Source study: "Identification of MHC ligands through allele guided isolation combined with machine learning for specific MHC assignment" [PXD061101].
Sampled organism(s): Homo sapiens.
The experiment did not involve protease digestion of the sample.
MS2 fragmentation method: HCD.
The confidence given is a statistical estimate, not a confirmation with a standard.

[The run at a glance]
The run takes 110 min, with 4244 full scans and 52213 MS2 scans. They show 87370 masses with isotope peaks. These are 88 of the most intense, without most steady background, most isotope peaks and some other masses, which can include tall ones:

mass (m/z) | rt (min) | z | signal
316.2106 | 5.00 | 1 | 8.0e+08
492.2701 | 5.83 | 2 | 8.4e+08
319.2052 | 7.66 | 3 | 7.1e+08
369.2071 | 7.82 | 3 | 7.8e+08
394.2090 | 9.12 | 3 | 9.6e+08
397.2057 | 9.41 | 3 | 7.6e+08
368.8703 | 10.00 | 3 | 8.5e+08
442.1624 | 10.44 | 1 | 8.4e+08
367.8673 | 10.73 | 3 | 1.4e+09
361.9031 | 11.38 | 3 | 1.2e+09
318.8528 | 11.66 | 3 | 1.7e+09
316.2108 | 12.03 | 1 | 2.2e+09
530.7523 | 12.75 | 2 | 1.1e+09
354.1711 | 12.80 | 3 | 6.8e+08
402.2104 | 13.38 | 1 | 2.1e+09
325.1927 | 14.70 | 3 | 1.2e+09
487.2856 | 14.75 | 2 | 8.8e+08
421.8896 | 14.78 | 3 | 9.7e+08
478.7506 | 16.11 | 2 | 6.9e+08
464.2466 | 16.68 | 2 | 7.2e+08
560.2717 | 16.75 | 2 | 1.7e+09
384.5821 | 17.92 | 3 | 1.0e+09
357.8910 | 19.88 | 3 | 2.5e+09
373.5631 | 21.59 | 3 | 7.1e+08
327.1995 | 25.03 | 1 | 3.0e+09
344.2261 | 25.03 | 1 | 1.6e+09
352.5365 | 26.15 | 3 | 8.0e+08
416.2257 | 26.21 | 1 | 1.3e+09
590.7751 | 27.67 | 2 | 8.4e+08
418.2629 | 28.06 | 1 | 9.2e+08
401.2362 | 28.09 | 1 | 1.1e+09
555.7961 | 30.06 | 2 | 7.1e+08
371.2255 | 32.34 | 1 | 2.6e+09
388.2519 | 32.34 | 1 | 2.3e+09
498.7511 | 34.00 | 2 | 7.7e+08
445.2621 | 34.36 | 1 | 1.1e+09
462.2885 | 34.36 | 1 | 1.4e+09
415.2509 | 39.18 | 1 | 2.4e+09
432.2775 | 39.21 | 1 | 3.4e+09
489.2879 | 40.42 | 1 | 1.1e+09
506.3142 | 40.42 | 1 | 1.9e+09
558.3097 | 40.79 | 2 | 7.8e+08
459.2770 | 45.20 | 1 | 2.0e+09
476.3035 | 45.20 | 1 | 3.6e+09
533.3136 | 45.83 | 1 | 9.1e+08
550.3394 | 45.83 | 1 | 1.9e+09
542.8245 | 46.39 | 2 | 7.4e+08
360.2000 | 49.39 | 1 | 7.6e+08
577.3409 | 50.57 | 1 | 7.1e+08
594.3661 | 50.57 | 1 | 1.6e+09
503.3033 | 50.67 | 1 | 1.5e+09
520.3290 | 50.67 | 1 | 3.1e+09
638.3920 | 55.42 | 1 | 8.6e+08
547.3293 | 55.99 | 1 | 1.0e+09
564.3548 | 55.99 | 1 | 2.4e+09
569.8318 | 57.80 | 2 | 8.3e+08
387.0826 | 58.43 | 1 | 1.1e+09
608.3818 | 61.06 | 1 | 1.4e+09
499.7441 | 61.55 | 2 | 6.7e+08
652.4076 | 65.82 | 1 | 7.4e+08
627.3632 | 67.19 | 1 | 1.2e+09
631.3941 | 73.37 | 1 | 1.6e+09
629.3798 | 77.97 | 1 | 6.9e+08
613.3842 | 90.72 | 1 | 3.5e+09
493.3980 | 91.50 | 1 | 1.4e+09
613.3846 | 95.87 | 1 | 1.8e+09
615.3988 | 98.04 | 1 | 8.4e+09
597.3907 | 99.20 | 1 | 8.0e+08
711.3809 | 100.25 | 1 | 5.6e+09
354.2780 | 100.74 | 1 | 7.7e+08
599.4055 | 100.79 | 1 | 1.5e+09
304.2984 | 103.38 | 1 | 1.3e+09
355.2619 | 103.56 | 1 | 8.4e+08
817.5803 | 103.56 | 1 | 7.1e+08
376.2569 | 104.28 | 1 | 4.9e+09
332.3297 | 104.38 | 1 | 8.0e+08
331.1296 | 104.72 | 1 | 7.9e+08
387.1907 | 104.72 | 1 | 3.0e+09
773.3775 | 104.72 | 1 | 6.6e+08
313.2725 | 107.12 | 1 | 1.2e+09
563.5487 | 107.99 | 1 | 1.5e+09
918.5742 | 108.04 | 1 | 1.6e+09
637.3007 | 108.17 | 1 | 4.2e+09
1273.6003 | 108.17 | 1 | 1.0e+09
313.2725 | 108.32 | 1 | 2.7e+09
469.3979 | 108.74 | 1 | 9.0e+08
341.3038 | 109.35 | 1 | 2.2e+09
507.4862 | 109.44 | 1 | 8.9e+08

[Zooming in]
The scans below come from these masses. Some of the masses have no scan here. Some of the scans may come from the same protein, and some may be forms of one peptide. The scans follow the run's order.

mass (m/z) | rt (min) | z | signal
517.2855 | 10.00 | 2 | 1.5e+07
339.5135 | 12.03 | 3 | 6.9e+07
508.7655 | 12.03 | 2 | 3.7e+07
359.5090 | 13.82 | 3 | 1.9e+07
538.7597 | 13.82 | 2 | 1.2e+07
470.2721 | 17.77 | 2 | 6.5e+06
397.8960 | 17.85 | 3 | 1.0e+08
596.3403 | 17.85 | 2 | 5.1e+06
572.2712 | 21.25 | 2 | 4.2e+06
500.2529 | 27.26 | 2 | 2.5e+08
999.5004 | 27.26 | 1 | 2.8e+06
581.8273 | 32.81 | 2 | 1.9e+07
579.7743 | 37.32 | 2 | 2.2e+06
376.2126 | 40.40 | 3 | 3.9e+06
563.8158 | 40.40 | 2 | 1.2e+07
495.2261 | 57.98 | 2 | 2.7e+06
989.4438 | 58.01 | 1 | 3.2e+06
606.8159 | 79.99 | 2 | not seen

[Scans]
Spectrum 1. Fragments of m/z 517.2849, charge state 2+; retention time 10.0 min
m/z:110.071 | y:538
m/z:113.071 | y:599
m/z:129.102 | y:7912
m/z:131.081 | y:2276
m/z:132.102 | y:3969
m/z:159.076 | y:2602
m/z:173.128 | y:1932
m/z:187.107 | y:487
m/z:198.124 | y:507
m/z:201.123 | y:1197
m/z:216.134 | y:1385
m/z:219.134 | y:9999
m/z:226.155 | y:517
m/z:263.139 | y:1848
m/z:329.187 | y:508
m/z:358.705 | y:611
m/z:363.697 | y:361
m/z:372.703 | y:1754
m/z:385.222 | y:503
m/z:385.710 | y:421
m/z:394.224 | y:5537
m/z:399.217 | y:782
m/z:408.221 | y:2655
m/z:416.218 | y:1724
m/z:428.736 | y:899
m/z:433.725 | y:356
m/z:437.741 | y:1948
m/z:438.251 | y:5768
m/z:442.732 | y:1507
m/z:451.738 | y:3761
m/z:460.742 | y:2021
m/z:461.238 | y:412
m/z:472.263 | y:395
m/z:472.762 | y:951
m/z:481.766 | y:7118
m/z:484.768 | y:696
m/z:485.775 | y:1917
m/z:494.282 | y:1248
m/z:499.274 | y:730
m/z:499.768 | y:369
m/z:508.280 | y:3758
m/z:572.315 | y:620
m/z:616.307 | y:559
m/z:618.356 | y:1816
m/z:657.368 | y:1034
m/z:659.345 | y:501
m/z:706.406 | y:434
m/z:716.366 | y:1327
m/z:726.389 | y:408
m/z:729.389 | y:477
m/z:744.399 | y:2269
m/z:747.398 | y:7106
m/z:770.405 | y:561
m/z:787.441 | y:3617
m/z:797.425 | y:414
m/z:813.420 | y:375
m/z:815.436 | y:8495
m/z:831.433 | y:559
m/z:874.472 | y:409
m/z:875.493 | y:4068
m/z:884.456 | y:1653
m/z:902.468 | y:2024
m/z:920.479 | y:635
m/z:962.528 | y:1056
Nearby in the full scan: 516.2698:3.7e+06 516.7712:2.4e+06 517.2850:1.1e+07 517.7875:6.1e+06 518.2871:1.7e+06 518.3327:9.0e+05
Fragment ions: y1 +L (132.102), y2 +S (219.134), y6 (618.356), y7 +E (747.398), y8 +K (875.493), y8 2+ (438.251), y9 +S (962.528), y9 2+ (481.766), b2 +AS (159.076), b4 +KE (416.218), b5 +R (572.315), b6 +S (659.345), b7 +G (716.366), b8 +V (815.436), b8 2+ (408.221), b9 +S (902.468), b9 2+ (451.738), y2-H2O (201.123), y7-H2O (729.389), y9-H2O 2+ (472.762), b8-H2O (797.425), b8-H2O 2+ (399.217), b9-H2O (884.456), b9-H2O 2+ (442.732), a2 (131.081), a8 (787.441), a9 (874.472), prec-H2O 2+ (508.280), internal VS (187.107), internal SK-H2O (198.124), internal SK (216.134)
Top hit: ASKERSGVSL
Assignment confidence: 99%
Close rivals: none in contention
Source protein: Histone H1.4 (H1-4, P10412) (or a close relative)

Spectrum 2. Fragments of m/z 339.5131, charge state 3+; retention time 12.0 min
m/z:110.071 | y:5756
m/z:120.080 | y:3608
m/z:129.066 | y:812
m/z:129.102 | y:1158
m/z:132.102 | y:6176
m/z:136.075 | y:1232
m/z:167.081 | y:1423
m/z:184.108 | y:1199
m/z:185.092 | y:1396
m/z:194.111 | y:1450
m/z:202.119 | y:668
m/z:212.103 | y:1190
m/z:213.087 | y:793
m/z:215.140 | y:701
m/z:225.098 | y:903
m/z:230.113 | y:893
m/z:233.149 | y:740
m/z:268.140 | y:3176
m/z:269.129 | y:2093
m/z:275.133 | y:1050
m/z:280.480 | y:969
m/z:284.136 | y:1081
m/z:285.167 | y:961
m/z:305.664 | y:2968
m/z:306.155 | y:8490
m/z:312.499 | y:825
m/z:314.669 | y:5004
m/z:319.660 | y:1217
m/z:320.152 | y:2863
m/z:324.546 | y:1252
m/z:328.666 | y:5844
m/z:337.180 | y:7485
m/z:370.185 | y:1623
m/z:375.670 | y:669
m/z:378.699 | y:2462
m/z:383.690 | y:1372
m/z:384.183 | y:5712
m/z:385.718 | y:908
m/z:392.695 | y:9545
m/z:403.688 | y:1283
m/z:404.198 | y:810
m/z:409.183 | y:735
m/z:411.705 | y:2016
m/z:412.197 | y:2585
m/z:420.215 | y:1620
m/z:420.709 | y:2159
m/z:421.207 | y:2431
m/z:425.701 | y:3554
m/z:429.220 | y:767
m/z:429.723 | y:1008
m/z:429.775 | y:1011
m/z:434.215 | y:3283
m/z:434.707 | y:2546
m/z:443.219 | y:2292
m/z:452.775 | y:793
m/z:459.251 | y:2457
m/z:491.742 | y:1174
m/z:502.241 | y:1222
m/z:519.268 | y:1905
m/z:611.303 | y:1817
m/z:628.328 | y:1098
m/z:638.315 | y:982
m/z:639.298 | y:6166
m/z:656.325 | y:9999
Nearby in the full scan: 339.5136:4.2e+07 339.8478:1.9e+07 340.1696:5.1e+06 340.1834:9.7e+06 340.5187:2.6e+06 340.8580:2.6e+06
Fragment ions: y1 +L (132.102), y2 +T (233.149), b2 +QR (285.167), b4 +FS (519.268), b5 +H (656.325), b5 2+ (328.666), b6 2+ +Q (392.695), b7 2+ +T (443.219), y2-H2O (215.140), b2-NH3 (268.140), b4-NH3 (502.241), b5-H2O (638.315), b5-NH3 (639.298), b5-H2O 2+ (319.660), b5-NH3 2+ (320.152), b6-H2O 2+ (383.690), b6-NH3 2+ (384.183), b7-H2O 2+ (434.215), b7-NH3 2+ (434.707), a5 (628.328), internal QT-CO (202.119), internal QT-H2O (212.103), internal SH (225.098), internal QT (230.113), imm. H (110.071), imm. F (120.080)
Top hit: QRFSHQTL
Assignment confidence: 98%
Close rivals: none in contention
Source protein: Mediator of RNA polymerase II transcription subunit 12 (MED12, Q93074)

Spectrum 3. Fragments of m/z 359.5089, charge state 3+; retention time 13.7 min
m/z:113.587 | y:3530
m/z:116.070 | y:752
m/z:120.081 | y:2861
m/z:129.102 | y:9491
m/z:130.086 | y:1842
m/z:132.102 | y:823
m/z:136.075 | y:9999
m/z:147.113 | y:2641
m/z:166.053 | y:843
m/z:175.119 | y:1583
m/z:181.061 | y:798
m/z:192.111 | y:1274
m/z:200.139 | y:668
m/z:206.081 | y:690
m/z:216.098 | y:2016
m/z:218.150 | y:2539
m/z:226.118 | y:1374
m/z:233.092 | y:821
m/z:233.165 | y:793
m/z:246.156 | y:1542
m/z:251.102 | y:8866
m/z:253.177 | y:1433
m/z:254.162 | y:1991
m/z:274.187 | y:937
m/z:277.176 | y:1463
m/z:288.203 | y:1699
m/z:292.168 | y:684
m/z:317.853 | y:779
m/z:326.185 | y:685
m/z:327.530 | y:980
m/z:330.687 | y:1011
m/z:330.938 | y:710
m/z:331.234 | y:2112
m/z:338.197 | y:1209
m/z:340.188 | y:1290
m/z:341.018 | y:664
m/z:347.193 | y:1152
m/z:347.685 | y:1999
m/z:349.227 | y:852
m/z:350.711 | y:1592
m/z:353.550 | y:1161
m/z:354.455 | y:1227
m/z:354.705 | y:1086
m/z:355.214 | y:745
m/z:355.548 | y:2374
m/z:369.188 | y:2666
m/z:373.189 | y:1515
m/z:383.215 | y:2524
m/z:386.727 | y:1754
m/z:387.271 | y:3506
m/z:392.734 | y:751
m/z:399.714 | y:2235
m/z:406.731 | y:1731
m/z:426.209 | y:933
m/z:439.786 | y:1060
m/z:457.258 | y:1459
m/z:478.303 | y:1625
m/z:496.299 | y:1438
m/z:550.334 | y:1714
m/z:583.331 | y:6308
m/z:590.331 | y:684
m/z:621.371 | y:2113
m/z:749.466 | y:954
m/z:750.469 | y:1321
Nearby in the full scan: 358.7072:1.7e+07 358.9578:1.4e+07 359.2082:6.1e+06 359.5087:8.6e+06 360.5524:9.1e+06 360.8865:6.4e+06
Fragment ions: y1 +R (175.119), y2 +A (246.156), y3 +H (383.215), y3 2+ (192.111), y4 +L (496.299), y5 +S (583.331), y5 2+ (292.168), y7 2+ +SQ (399.714), y6-H2O 2+ (347.193), y6-NH3 2+ (347.685), a2 (251.102), imm. Y (136.075)
Top hit: DYSQSLHAR
Assignment confidence: 99%
Close rivals: none in contention
Source protein: Oxidative stress-responsive serine-rich protein 1 (OSER1, Q9NX31)
Further peaks fit a co-eluting peptide: RPDGEKKAYVRL [z=4] - y1 (132.102), b2 (254.162), y2 (288.203), b3 (369.188), y3 (387.271), b4 (426.209), y4 (550.334), y5 (621.371), y6 (749.466)

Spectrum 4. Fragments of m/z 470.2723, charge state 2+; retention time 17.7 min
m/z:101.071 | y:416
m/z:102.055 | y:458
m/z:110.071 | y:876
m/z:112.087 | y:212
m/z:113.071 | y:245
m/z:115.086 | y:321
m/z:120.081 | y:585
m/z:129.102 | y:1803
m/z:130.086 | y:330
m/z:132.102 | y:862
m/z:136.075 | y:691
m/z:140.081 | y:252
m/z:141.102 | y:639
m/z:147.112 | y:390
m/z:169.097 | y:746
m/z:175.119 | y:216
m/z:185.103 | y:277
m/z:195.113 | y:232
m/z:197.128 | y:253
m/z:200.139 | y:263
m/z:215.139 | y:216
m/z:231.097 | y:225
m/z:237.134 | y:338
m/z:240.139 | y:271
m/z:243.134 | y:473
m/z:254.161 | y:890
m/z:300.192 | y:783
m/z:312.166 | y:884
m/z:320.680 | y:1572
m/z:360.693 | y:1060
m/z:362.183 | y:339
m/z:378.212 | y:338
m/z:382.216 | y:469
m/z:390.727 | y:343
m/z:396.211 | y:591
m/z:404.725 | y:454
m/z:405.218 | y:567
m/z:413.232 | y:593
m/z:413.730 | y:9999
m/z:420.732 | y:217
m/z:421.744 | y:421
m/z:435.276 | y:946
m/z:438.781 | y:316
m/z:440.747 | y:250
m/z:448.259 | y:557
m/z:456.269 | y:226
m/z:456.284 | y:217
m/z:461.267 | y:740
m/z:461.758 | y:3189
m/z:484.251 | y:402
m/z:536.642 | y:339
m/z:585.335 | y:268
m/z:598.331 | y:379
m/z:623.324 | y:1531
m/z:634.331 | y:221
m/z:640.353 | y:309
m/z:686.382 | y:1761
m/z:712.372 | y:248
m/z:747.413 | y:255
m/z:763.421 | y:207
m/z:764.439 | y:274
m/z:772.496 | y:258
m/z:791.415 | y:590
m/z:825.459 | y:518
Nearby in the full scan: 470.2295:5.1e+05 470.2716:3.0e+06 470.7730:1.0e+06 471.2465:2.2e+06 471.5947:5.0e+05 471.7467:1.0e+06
Fragment ions: y1 +L (132.102), y3 +PA (300.192), y5 +ER (585.335), y6 +T (686.382), y7 2+ +R (421.744), b2 +PR (254.161), b4 +TE (484.251), b5 +R (640.353), b5 2+ (320.680), b7 2+ +PA (404.725), y7-NH3 (825.459), y7-NH3 2+ (413.232), b2-NH3 (237.134), b5-NH3 (623.324), b5-NH3 2+ (312.166), b6-NH3 2+ (360.693), b7-NH3 (791.415), b7-NH3 2+ (396.211), prec-H2O 2+ (461.267), prec-NH3 2+ (461.758), imm. E (102.055), imm. R-NH3 (112.087)
Top hit: PRTERPAL
Assignment confidence: 99%
Close rivals: none in contention
Source protein: Calcineurin-binding protein cabin-1 (CABIN1, Q9Y6J0)

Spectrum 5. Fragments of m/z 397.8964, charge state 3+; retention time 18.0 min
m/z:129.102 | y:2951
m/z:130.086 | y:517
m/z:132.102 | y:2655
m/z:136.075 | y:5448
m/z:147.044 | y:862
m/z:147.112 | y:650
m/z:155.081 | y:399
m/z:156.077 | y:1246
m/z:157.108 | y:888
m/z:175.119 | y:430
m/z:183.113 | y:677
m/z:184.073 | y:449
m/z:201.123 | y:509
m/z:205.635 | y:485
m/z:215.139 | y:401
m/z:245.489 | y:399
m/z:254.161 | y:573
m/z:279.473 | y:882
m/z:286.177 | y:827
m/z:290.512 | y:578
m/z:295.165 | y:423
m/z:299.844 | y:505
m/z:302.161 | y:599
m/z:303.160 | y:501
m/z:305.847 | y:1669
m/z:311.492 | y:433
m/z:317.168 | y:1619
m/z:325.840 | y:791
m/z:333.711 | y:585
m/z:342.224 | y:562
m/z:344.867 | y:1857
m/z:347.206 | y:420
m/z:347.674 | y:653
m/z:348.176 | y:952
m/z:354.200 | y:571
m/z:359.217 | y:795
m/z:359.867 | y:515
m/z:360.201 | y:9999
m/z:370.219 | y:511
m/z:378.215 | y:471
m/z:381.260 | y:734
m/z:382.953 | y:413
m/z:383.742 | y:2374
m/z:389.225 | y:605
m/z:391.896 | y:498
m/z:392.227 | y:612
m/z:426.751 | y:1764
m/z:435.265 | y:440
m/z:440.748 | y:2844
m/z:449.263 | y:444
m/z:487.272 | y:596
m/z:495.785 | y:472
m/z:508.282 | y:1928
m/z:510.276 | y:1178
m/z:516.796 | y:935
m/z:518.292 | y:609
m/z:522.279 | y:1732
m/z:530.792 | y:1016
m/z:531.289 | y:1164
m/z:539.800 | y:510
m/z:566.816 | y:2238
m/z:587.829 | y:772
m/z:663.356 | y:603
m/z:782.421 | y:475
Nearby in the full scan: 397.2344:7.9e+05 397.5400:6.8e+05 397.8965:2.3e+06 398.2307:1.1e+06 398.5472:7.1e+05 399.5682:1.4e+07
Fragment ions: y1 +L (132.102), y2 +Y (295.165), y6 (782.421), y8 2+ +PR (518.292), b2 +RP (254.161), b3 2+ +R (205.635), b7 2+ (449.263), b8 2+ +Y (530.792), b6-NH3 2+ (359.217), b7-NH3 2+ (440.748), b8-NH3 2+ (522.279), prec-H2O 3+ (391.896), imm. Y (136.075), prec-H2O 3+ isotope (392.227), b8 2+ isotope (531.289)
Top hit: RPRPRAYYL
Assignment confidence: 99%
Close rivals: none in contention
Source protein: Mediator of RNA polymerase II transcription subunit 12 (MED12, Q93074)

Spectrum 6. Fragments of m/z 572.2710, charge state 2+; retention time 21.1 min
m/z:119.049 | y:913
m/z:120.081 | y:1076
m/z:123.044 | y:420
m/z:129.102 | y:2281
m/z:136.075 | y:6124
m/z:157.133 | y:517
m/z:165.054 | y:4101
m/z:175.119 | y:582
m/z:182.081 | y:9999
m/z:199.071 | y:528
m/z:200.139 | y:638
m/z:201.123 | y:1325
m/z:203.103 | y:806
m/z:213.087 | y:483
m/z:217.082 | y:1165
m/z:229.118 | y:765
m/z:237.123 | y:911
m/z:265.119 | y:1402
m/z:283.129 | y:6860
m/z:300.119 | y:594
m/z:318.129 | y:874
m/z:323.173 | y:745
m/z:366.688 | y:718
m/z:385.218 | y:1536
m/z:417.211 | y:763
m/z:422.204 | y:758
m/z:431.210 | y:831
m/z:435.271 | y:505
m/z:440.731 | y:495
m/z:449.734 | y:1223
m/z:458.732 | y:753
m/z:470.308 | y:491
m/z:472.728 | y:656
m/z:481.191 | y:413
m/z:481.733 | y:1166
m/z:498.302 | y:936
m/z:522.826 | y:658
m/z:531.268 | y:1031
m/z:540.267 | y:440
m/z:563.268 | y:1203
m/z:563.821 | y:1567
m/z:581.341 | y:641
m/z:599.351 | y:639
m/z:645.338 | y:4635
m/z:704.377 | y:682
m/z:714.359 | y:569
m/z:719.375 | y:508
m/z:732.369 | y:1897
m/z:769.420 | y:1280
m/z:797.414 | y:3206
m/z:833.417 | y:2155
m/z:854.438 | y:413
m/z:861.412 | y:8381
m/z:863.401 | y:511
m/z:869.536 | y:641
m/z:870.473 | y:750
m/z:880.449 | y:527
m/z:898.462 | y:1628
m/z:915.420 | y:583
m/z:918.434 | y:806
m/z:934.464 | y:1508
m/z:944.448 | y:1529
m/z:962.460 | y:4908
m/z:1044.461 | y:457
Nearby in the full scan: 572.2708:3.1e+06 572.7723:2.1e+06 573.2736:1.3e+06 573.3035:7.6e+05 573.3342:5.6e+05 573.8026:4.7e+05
Fragment ions: y1 +Y (182.081), y2 +T (283.129), y7 (915.420), y8 +E (1044.461), b2 +VE (229.118), b3 +R (385.218), b4 +I (498.302), b5 +M(ox) (645.338), b5 2+ (323.173), b6 +S (732.369), b6 2+ (366.688), b7 +E (861.412), b7 2+ (431.210), b8 +T (962.460), b8 2+ (481.733), y2-H2O (265.119), y4-H2O (481.191), b5-CH4SO (581.341), b6-H2O (714.359), b7-CH4SO (797.414), b7-H2O 2+ (422.204), b8-CH4SO (898.462), b8-H2O (944.448), b8-H2O 2+ (472.728), a2 (201.123), a4 (470.308), a6 (704.377), a7 (833.417), a8 (934.464), prec-CH4SO 2+ (540.267), prec-H2O 2+ (563.268), internal SE-H2O (199.071), internal SE (217.082), internal SET-H2O (300.119), internal SET (318.129), imm. Y (136.075)
Top hit: VERIM(ox)SETY
Assignment confidence: 99%
Close rivals: none in contention
Source protein: Calcineurin-binding protein cabin-1 (CABIN1, Q9Y6J0)

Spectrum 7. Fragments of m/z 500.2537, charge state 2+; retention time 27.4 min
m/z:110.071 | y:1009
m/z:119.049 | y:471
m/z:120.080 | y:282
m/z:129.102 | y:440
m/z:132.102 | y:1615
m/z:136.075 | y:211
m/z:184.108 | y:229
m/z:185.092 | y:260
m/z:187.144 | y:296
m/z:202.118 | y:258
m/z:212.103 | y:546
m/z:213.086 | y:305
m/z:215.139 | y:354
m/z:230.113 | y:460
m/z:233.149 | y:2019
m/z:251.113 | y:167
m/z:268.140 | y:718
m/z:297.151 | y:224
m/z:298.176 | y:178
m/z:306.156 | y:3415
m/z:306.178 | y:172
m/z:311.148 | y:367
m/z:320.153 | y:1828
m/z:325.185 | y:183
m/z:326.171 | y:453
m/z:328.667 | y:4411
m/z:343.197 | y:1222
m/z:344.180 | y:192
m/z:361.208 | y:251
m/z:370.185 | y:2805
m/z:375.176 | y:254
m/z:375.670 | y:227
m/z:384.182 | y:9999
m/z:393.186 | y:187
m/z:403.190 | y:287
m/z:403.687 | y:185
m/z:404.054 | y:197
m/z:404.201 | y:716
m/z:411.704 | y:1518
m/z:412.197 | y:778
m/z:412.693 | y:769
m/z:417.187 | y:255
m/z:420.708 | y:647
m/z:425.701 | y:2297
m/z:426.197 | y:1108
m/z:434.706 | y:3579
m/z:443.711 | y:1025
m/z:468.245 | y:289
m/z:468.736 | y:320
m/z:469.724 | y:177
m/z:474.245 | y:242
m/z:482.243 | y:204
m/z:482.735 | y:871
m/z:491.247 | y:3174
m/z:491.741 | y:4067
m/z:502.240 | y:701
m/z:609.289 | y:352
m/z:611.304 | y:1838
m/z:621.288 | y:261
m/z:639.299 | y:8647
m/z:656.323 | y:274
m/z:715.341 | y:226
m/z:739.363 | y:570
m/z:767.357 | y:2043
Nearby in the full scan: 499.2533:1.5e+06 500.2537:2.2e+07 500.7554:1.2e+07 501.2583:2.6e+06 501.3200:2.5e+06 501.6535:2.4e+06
Compared with scan 2, the neutral mass is about 17.02 Da lighter. The peaks in common include scan 2's y1 and y2. Shifted by that mass, divided by the ion's charge: that scan's b2 to 268.140, b4 to 502.240, b5 to 639.299, b5 2+ to 320.153, b6 2+ to 384.182.
Fragment ions: y1 +L (132.102), y2 +T (233.149), y3 +Q (361.208), b2 +(pyro)-QR (268.140), b4 +FS (502.240), b5 +H (639.299), b5 2+ (320.153), b6 +Q (767.357), b6 2+ (384.182), b7 2+ +T (434.706), y2-H2O (215.139), y3-H2O (343.197), y3-NH3 (344.180), y6-NH3 (715.341), b2-NH3 (251.113), b5-H2O (621.288), b5-H2O 2+ (311.148), b6-H2O 2+ (375.176), b6-NH3 2+ (375.670), b7-H2O 2+ (425.701), b7-NH3 2+ (426.197), a4 (474.245), a5 (611.304), a6 (739.363), prec-H2O 2+ (491.247), prec-NH3 2+ (491.741), internal QT-CO (202.118), internal QT-H2O (212.103), internal QT (230.113), imm. H (110.071), imm. F (120.080)
Top hit: (pyro)-QRFSHQTL
Assignment confidence: 99%
Close rivals: none in contention
Source protein: Mediator of RNA polymerase II transcription subunit 12 (MED12, Q93074)

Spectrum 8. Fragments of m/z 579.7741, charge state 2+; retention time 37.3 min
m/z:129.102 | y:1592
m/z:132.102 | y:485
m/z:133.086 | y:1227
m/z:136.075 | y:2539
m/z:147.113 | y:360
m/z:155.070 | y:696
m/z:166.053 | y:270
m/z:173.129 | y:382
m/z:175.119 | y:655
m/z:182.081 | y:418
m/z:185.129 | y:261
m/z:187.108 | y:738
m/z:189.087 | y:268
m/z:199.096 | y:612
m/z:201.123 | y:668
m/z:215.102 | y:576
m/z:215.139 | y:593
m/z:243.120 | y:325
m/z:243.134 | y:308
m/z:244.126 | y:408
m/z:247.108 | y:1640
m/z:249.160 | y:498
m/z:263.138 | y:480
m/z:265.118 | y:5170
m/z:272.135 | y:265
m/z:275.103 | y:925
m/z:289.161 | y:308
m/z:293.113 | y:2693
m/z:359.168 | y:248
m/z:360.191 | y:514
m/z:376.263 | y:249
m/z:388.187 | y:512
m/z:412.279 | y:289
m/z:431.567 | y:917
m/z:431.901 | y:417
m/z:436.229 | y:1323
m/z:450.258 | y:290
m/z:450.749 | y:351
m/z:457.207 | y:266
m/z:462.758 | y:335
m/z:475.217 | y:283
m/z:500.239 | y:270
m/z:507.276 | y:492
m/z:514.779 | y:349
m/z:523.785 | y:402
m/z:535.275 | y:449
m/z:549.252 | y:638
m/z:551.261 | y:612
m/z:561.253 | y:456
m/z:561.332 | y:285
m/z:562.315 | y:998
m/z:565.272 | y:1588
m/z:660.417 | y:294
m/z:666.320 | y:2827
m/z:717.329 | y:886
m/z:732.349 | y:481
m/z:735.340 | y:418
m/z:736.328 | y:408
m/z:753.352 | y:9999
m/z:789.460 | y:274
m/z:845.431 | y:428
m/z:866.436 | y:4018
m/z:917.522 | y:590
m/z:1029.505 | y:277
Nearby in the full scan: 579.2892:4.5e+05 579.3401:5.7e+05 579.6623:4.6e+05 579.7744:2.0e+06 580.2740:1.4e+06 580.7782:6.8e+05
Fragment ions: y1 +R (175.119), y2 +N (289.161), y3 +F (436.229), y4 +E (565.272), y5 +T (666.320), y6 +S (753.352), y7 +I (866.436), y8 +Y (1029.505), b2 +EY (293.113), y2-NH3 (272.135), y6-H2O (735.340), y6-NH3 (736.328), b2-H2O (275.103), b3-H2O (388.187), b4-H2O (475.217), a2 (265.118), internal IS-CO (173.129), internal ST (189.087), internal IS (201.123), imm. Y (136.075)
Top hit: EYISTEFNR
Assignment confidence: 99%
Close rivals: none in contention
Source protein: RNA polymerase II-associated factor 1 homolog (PAF1, Q8N7H5)

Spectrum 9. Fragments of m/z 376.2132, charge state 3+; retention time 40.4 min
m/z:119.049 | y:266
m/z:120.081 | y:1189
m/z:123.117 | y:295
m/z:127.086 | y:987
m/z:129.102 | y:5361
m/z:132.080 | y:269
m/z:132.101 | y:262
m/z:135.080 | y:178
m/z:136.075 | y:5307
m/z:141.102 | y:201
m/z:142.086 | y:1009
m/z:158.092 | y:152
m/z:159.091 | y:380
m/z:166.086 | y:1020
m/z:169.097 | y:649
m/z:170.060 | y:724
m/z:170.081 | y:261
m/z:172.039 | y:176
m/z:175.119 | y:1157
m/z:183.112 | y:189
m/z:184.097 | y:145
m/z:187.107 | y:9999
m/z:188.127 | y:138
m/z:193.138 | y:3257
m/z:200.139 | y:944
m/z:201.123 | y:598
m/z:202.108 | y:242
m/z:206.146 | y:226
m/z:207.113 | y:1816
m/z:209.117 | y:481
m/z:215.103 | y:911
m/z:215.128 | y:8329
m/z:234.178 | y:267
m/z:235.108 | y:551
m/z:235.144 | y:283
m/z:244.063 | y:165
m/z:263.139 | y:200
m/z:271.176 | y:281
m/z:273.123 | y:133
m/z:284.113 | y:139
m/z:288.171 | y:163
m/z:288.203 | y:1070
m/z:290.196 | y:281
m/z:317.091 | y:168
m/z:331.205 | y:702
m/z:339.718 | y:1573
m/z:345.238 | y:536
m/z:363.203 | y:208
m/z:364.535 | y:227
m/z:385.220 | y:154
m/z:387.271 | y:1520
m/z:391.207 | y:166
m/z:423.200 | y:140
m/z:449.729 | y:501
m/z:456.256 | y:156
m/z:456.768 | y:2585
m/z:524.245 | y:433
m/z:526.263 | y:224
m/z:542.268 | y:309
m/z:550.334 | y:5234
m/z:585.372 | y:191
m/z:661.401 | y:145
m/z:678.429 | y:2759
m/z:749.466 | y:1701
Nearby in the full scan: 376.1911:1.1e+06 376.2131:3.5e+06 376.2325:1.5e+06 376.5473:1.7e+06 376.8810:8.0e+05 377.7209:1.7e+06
Fragment ions: y1 +R (175.119), y2 +L (288.203), y3 +V (387.271), y4 +Y (550.334), y5 +K (678.429), y5 2+ (339.718), y6 +A (749.466), y7 2+ +Y (456.768), b2 +DV (215.103), y1-NH3 (158.092), y2-NH3 (271.176), y5-NH3 (661.401), y5-NH3 2+ (331.205), a2 (187.107), internal AK (200.139), internal YA-CO (207.113), internal YA (235.108), internal VY-CO (235.144), internal VY (263.139), internal YAK (363.203), internal YAKY (526.263), imm. Y (136.075)
Top hit: DVYAKYVLR
Assignment confidence: 99%
Close rivals: none in contention
Source protein: Mediator of RNA polymerase II transcription subunit 12 (MED12, Q93074)

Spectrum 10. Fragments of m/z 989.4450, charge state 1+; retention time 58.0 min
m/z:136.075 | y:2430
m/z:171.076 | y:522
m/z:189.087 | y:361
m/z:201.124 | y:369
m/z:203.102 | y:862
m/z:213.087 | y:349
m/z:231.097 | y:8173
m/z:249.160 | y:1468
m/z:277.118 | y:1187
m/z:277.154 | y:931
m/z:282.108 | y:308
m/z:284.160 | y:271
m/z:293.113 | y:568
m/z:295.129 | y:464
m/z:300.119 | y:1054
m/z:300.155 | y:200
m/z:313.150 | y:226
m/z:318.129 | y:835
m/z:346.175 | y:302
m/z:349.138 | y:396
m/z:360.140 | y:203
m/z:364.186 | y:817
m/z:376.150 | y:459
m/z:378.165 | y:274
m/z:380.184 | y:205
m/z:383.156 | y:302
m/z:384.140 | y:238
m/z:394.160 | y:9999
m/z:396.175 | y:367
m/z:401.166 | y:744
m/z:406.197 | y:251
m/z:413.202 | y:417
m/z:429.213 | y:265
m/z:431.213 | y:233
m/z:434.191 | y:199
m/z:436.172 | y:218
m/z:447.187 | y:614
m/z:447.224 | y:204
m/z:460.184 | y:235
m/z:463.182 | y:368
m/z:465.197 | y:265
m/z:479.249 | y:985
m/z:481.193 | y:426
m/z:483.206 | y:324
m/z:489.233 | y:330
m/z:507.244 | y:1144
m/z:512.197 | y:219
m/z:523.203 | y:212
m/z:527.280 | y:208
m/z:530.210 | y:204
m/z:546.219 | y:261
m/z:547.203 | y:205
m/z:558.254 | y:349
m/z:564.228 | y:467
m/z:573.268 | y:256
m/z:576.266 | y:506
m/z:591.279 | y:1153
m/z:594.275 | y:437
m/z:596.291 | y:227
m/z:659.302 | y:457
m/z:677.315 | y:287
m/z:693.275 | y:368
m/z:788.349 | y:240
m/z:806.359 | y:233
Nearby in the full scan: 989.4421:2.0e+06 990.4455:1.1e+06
Fragment ions: y2 +EF (295.129), y3 +T (396.175), y4 +S (483.206), y5 +I (596.291), b2 +TE (231.097), b3 +Y (394.160), b4 +I (507.244), b5 +S (594.275), y2-H2O (277.118), y3-H2O (378.165), y4-H2O (465.197), b4-H2O (489.233), b5-H2O (576.266), b6-H2O (677.315), b7-H2O (806.359), a2 (203.102), a4 (479.249), internal ST-H2O (171.076), internal ST (189.087), internal IS (201.124), internal YI-CO (249.160), internal YI (277.154), internal EY (293.113), internal STE-H2O (300.119), internal STE (318.129), internal YIS-H2O (346.175), internal YIS (364.186), internal EYI (406.197), internal ISTE (431.213), imm. Y (136.075)
Top hit: TEYISTEF
Assignment confidence: 99%
Close rivals: none in contention
Source protein: RNA polymerase II-associated factor 1 homolog (PAF1, Q8N7H5)

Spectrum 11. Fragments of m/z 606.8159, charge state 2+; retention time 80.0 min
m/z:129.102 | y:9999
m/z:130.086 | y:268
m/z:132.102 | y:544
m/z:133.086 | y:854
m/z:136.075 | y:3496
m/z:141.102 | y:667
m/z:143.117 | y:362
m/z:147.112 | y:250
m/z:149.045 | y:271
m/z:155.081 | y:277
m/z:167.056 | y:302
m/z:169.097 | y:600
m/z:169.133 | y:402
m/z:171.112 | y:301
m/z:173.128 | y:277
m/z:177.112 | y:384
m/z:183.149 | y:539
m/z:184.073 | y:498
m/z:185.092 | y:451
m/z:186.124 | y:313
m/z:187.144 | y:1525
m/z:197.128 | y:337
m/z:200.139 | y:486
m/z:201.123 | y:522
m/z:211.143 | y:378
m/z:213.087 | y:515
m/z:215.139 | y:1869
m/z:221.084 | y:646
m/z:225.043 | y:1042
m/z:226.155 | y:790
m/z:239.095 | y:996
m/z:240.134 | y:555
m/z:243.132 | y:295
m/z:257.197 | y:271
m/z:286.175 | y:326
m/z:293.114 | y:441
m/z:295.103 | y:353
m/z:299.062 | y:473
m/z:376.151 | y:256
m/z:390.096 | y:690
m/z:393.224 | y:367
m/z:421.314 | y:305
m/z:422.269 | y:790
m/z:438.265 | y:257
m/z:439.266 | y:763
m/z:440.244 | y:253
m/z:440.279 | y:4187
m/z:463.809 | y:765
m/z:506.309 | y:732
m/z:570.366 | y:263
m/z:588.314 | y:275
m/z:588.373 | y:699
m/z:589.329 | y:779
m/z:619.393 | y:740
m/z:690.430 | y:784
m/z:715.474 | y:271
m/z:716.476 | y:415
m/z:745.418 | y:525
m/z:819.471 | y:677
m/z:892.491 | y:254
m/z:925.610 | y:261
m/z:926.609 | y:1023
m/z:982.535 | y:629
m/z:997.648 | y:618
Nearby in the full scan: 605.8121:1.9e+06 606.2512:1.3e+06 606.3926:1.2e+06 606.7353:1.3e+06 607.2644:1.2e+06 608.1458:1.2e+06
Fragment ions: y3 +ARF (393.224), y4 +L (506.309), y5 +L (619.393), y6 +A (690.430), y7 +E (819.471), y8 +Y (982.535), b2-H2O (213.087), b3-H2O (376.151), imm. Y (136.075)
Top hit: ETYEALLARF
Assignment confidence: 99%
Close rivals: none in contention
Source protein: Structural maintenance of chromosomes protein 2 (SMC2, O95347)

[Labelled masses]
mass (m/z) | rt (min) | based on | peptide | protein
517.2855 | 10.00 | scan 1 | ASKERSGVSL | H1-4 (or a close relative)
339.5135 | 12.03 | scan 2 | QRFSHQTL | MED12
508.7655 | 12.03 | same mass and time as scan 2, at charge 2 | QRFSHQTL | MED12
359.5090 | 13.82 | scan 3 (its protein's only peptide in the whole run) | DYSQSLHAR | OSER1 (rests on one peptide)
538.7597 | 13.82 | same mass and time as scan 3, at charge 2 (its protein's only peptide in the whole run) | DYSQSLHAR | OSER1 (rests on one peptide)
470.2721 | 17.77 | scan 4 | PRTERPAL | CABIN1
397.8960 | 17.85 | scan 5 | RPRPRAYYL | MED12
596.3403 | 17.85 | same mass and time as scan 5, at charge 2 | RPRPRAYYL | MED12
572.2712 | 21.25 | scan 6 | VERIM(ox)SETY | CABIN1
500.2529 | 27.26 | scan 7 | (pyro)-QRFSHQTL | MED12
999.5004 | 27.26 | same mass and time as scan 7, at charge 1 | (pyro)-QRFSHQTL | MED12
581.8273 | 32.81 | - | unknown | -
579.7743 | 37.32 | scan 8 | EYISTEFNR | PAF1
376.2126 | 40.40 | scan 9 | DVYAKYVLR | MED12
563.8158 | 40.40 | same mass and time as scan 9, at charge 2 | DVYAKYVLR | MED12
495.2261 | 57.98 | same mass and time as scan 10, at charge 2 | TEYISTEF | PAF1
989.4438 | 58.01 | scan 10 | TEYISTEF | PAF1
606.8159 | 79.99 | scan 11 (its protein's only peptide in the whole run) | ETYEALLARF | SMC2 (rests on one peptide)

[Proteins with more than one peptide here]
- Scans 2, 5, 7 and 9: 3 peptides of Mediator of RNA polymerase II transcription subunit 12 (MED12, Q93074). These scans cover residues 1276-1284, 1731-1739 and 2014-2021 of its 2177 residues.
- Scans 4 and 6: 2 peptides of Calcineurin-binding protein cabin-1 (CABIN1, Q9Y6J0). These scans cover residues 1017-1024 and 1881-1889 of its 2220 residues.
- Scans 8 and 10: 2 peptides of RNA polymerase II-associated factor 1 homolog (PAF1, Q8N7H5). These scans cover residues 134-143 of its 531 residues.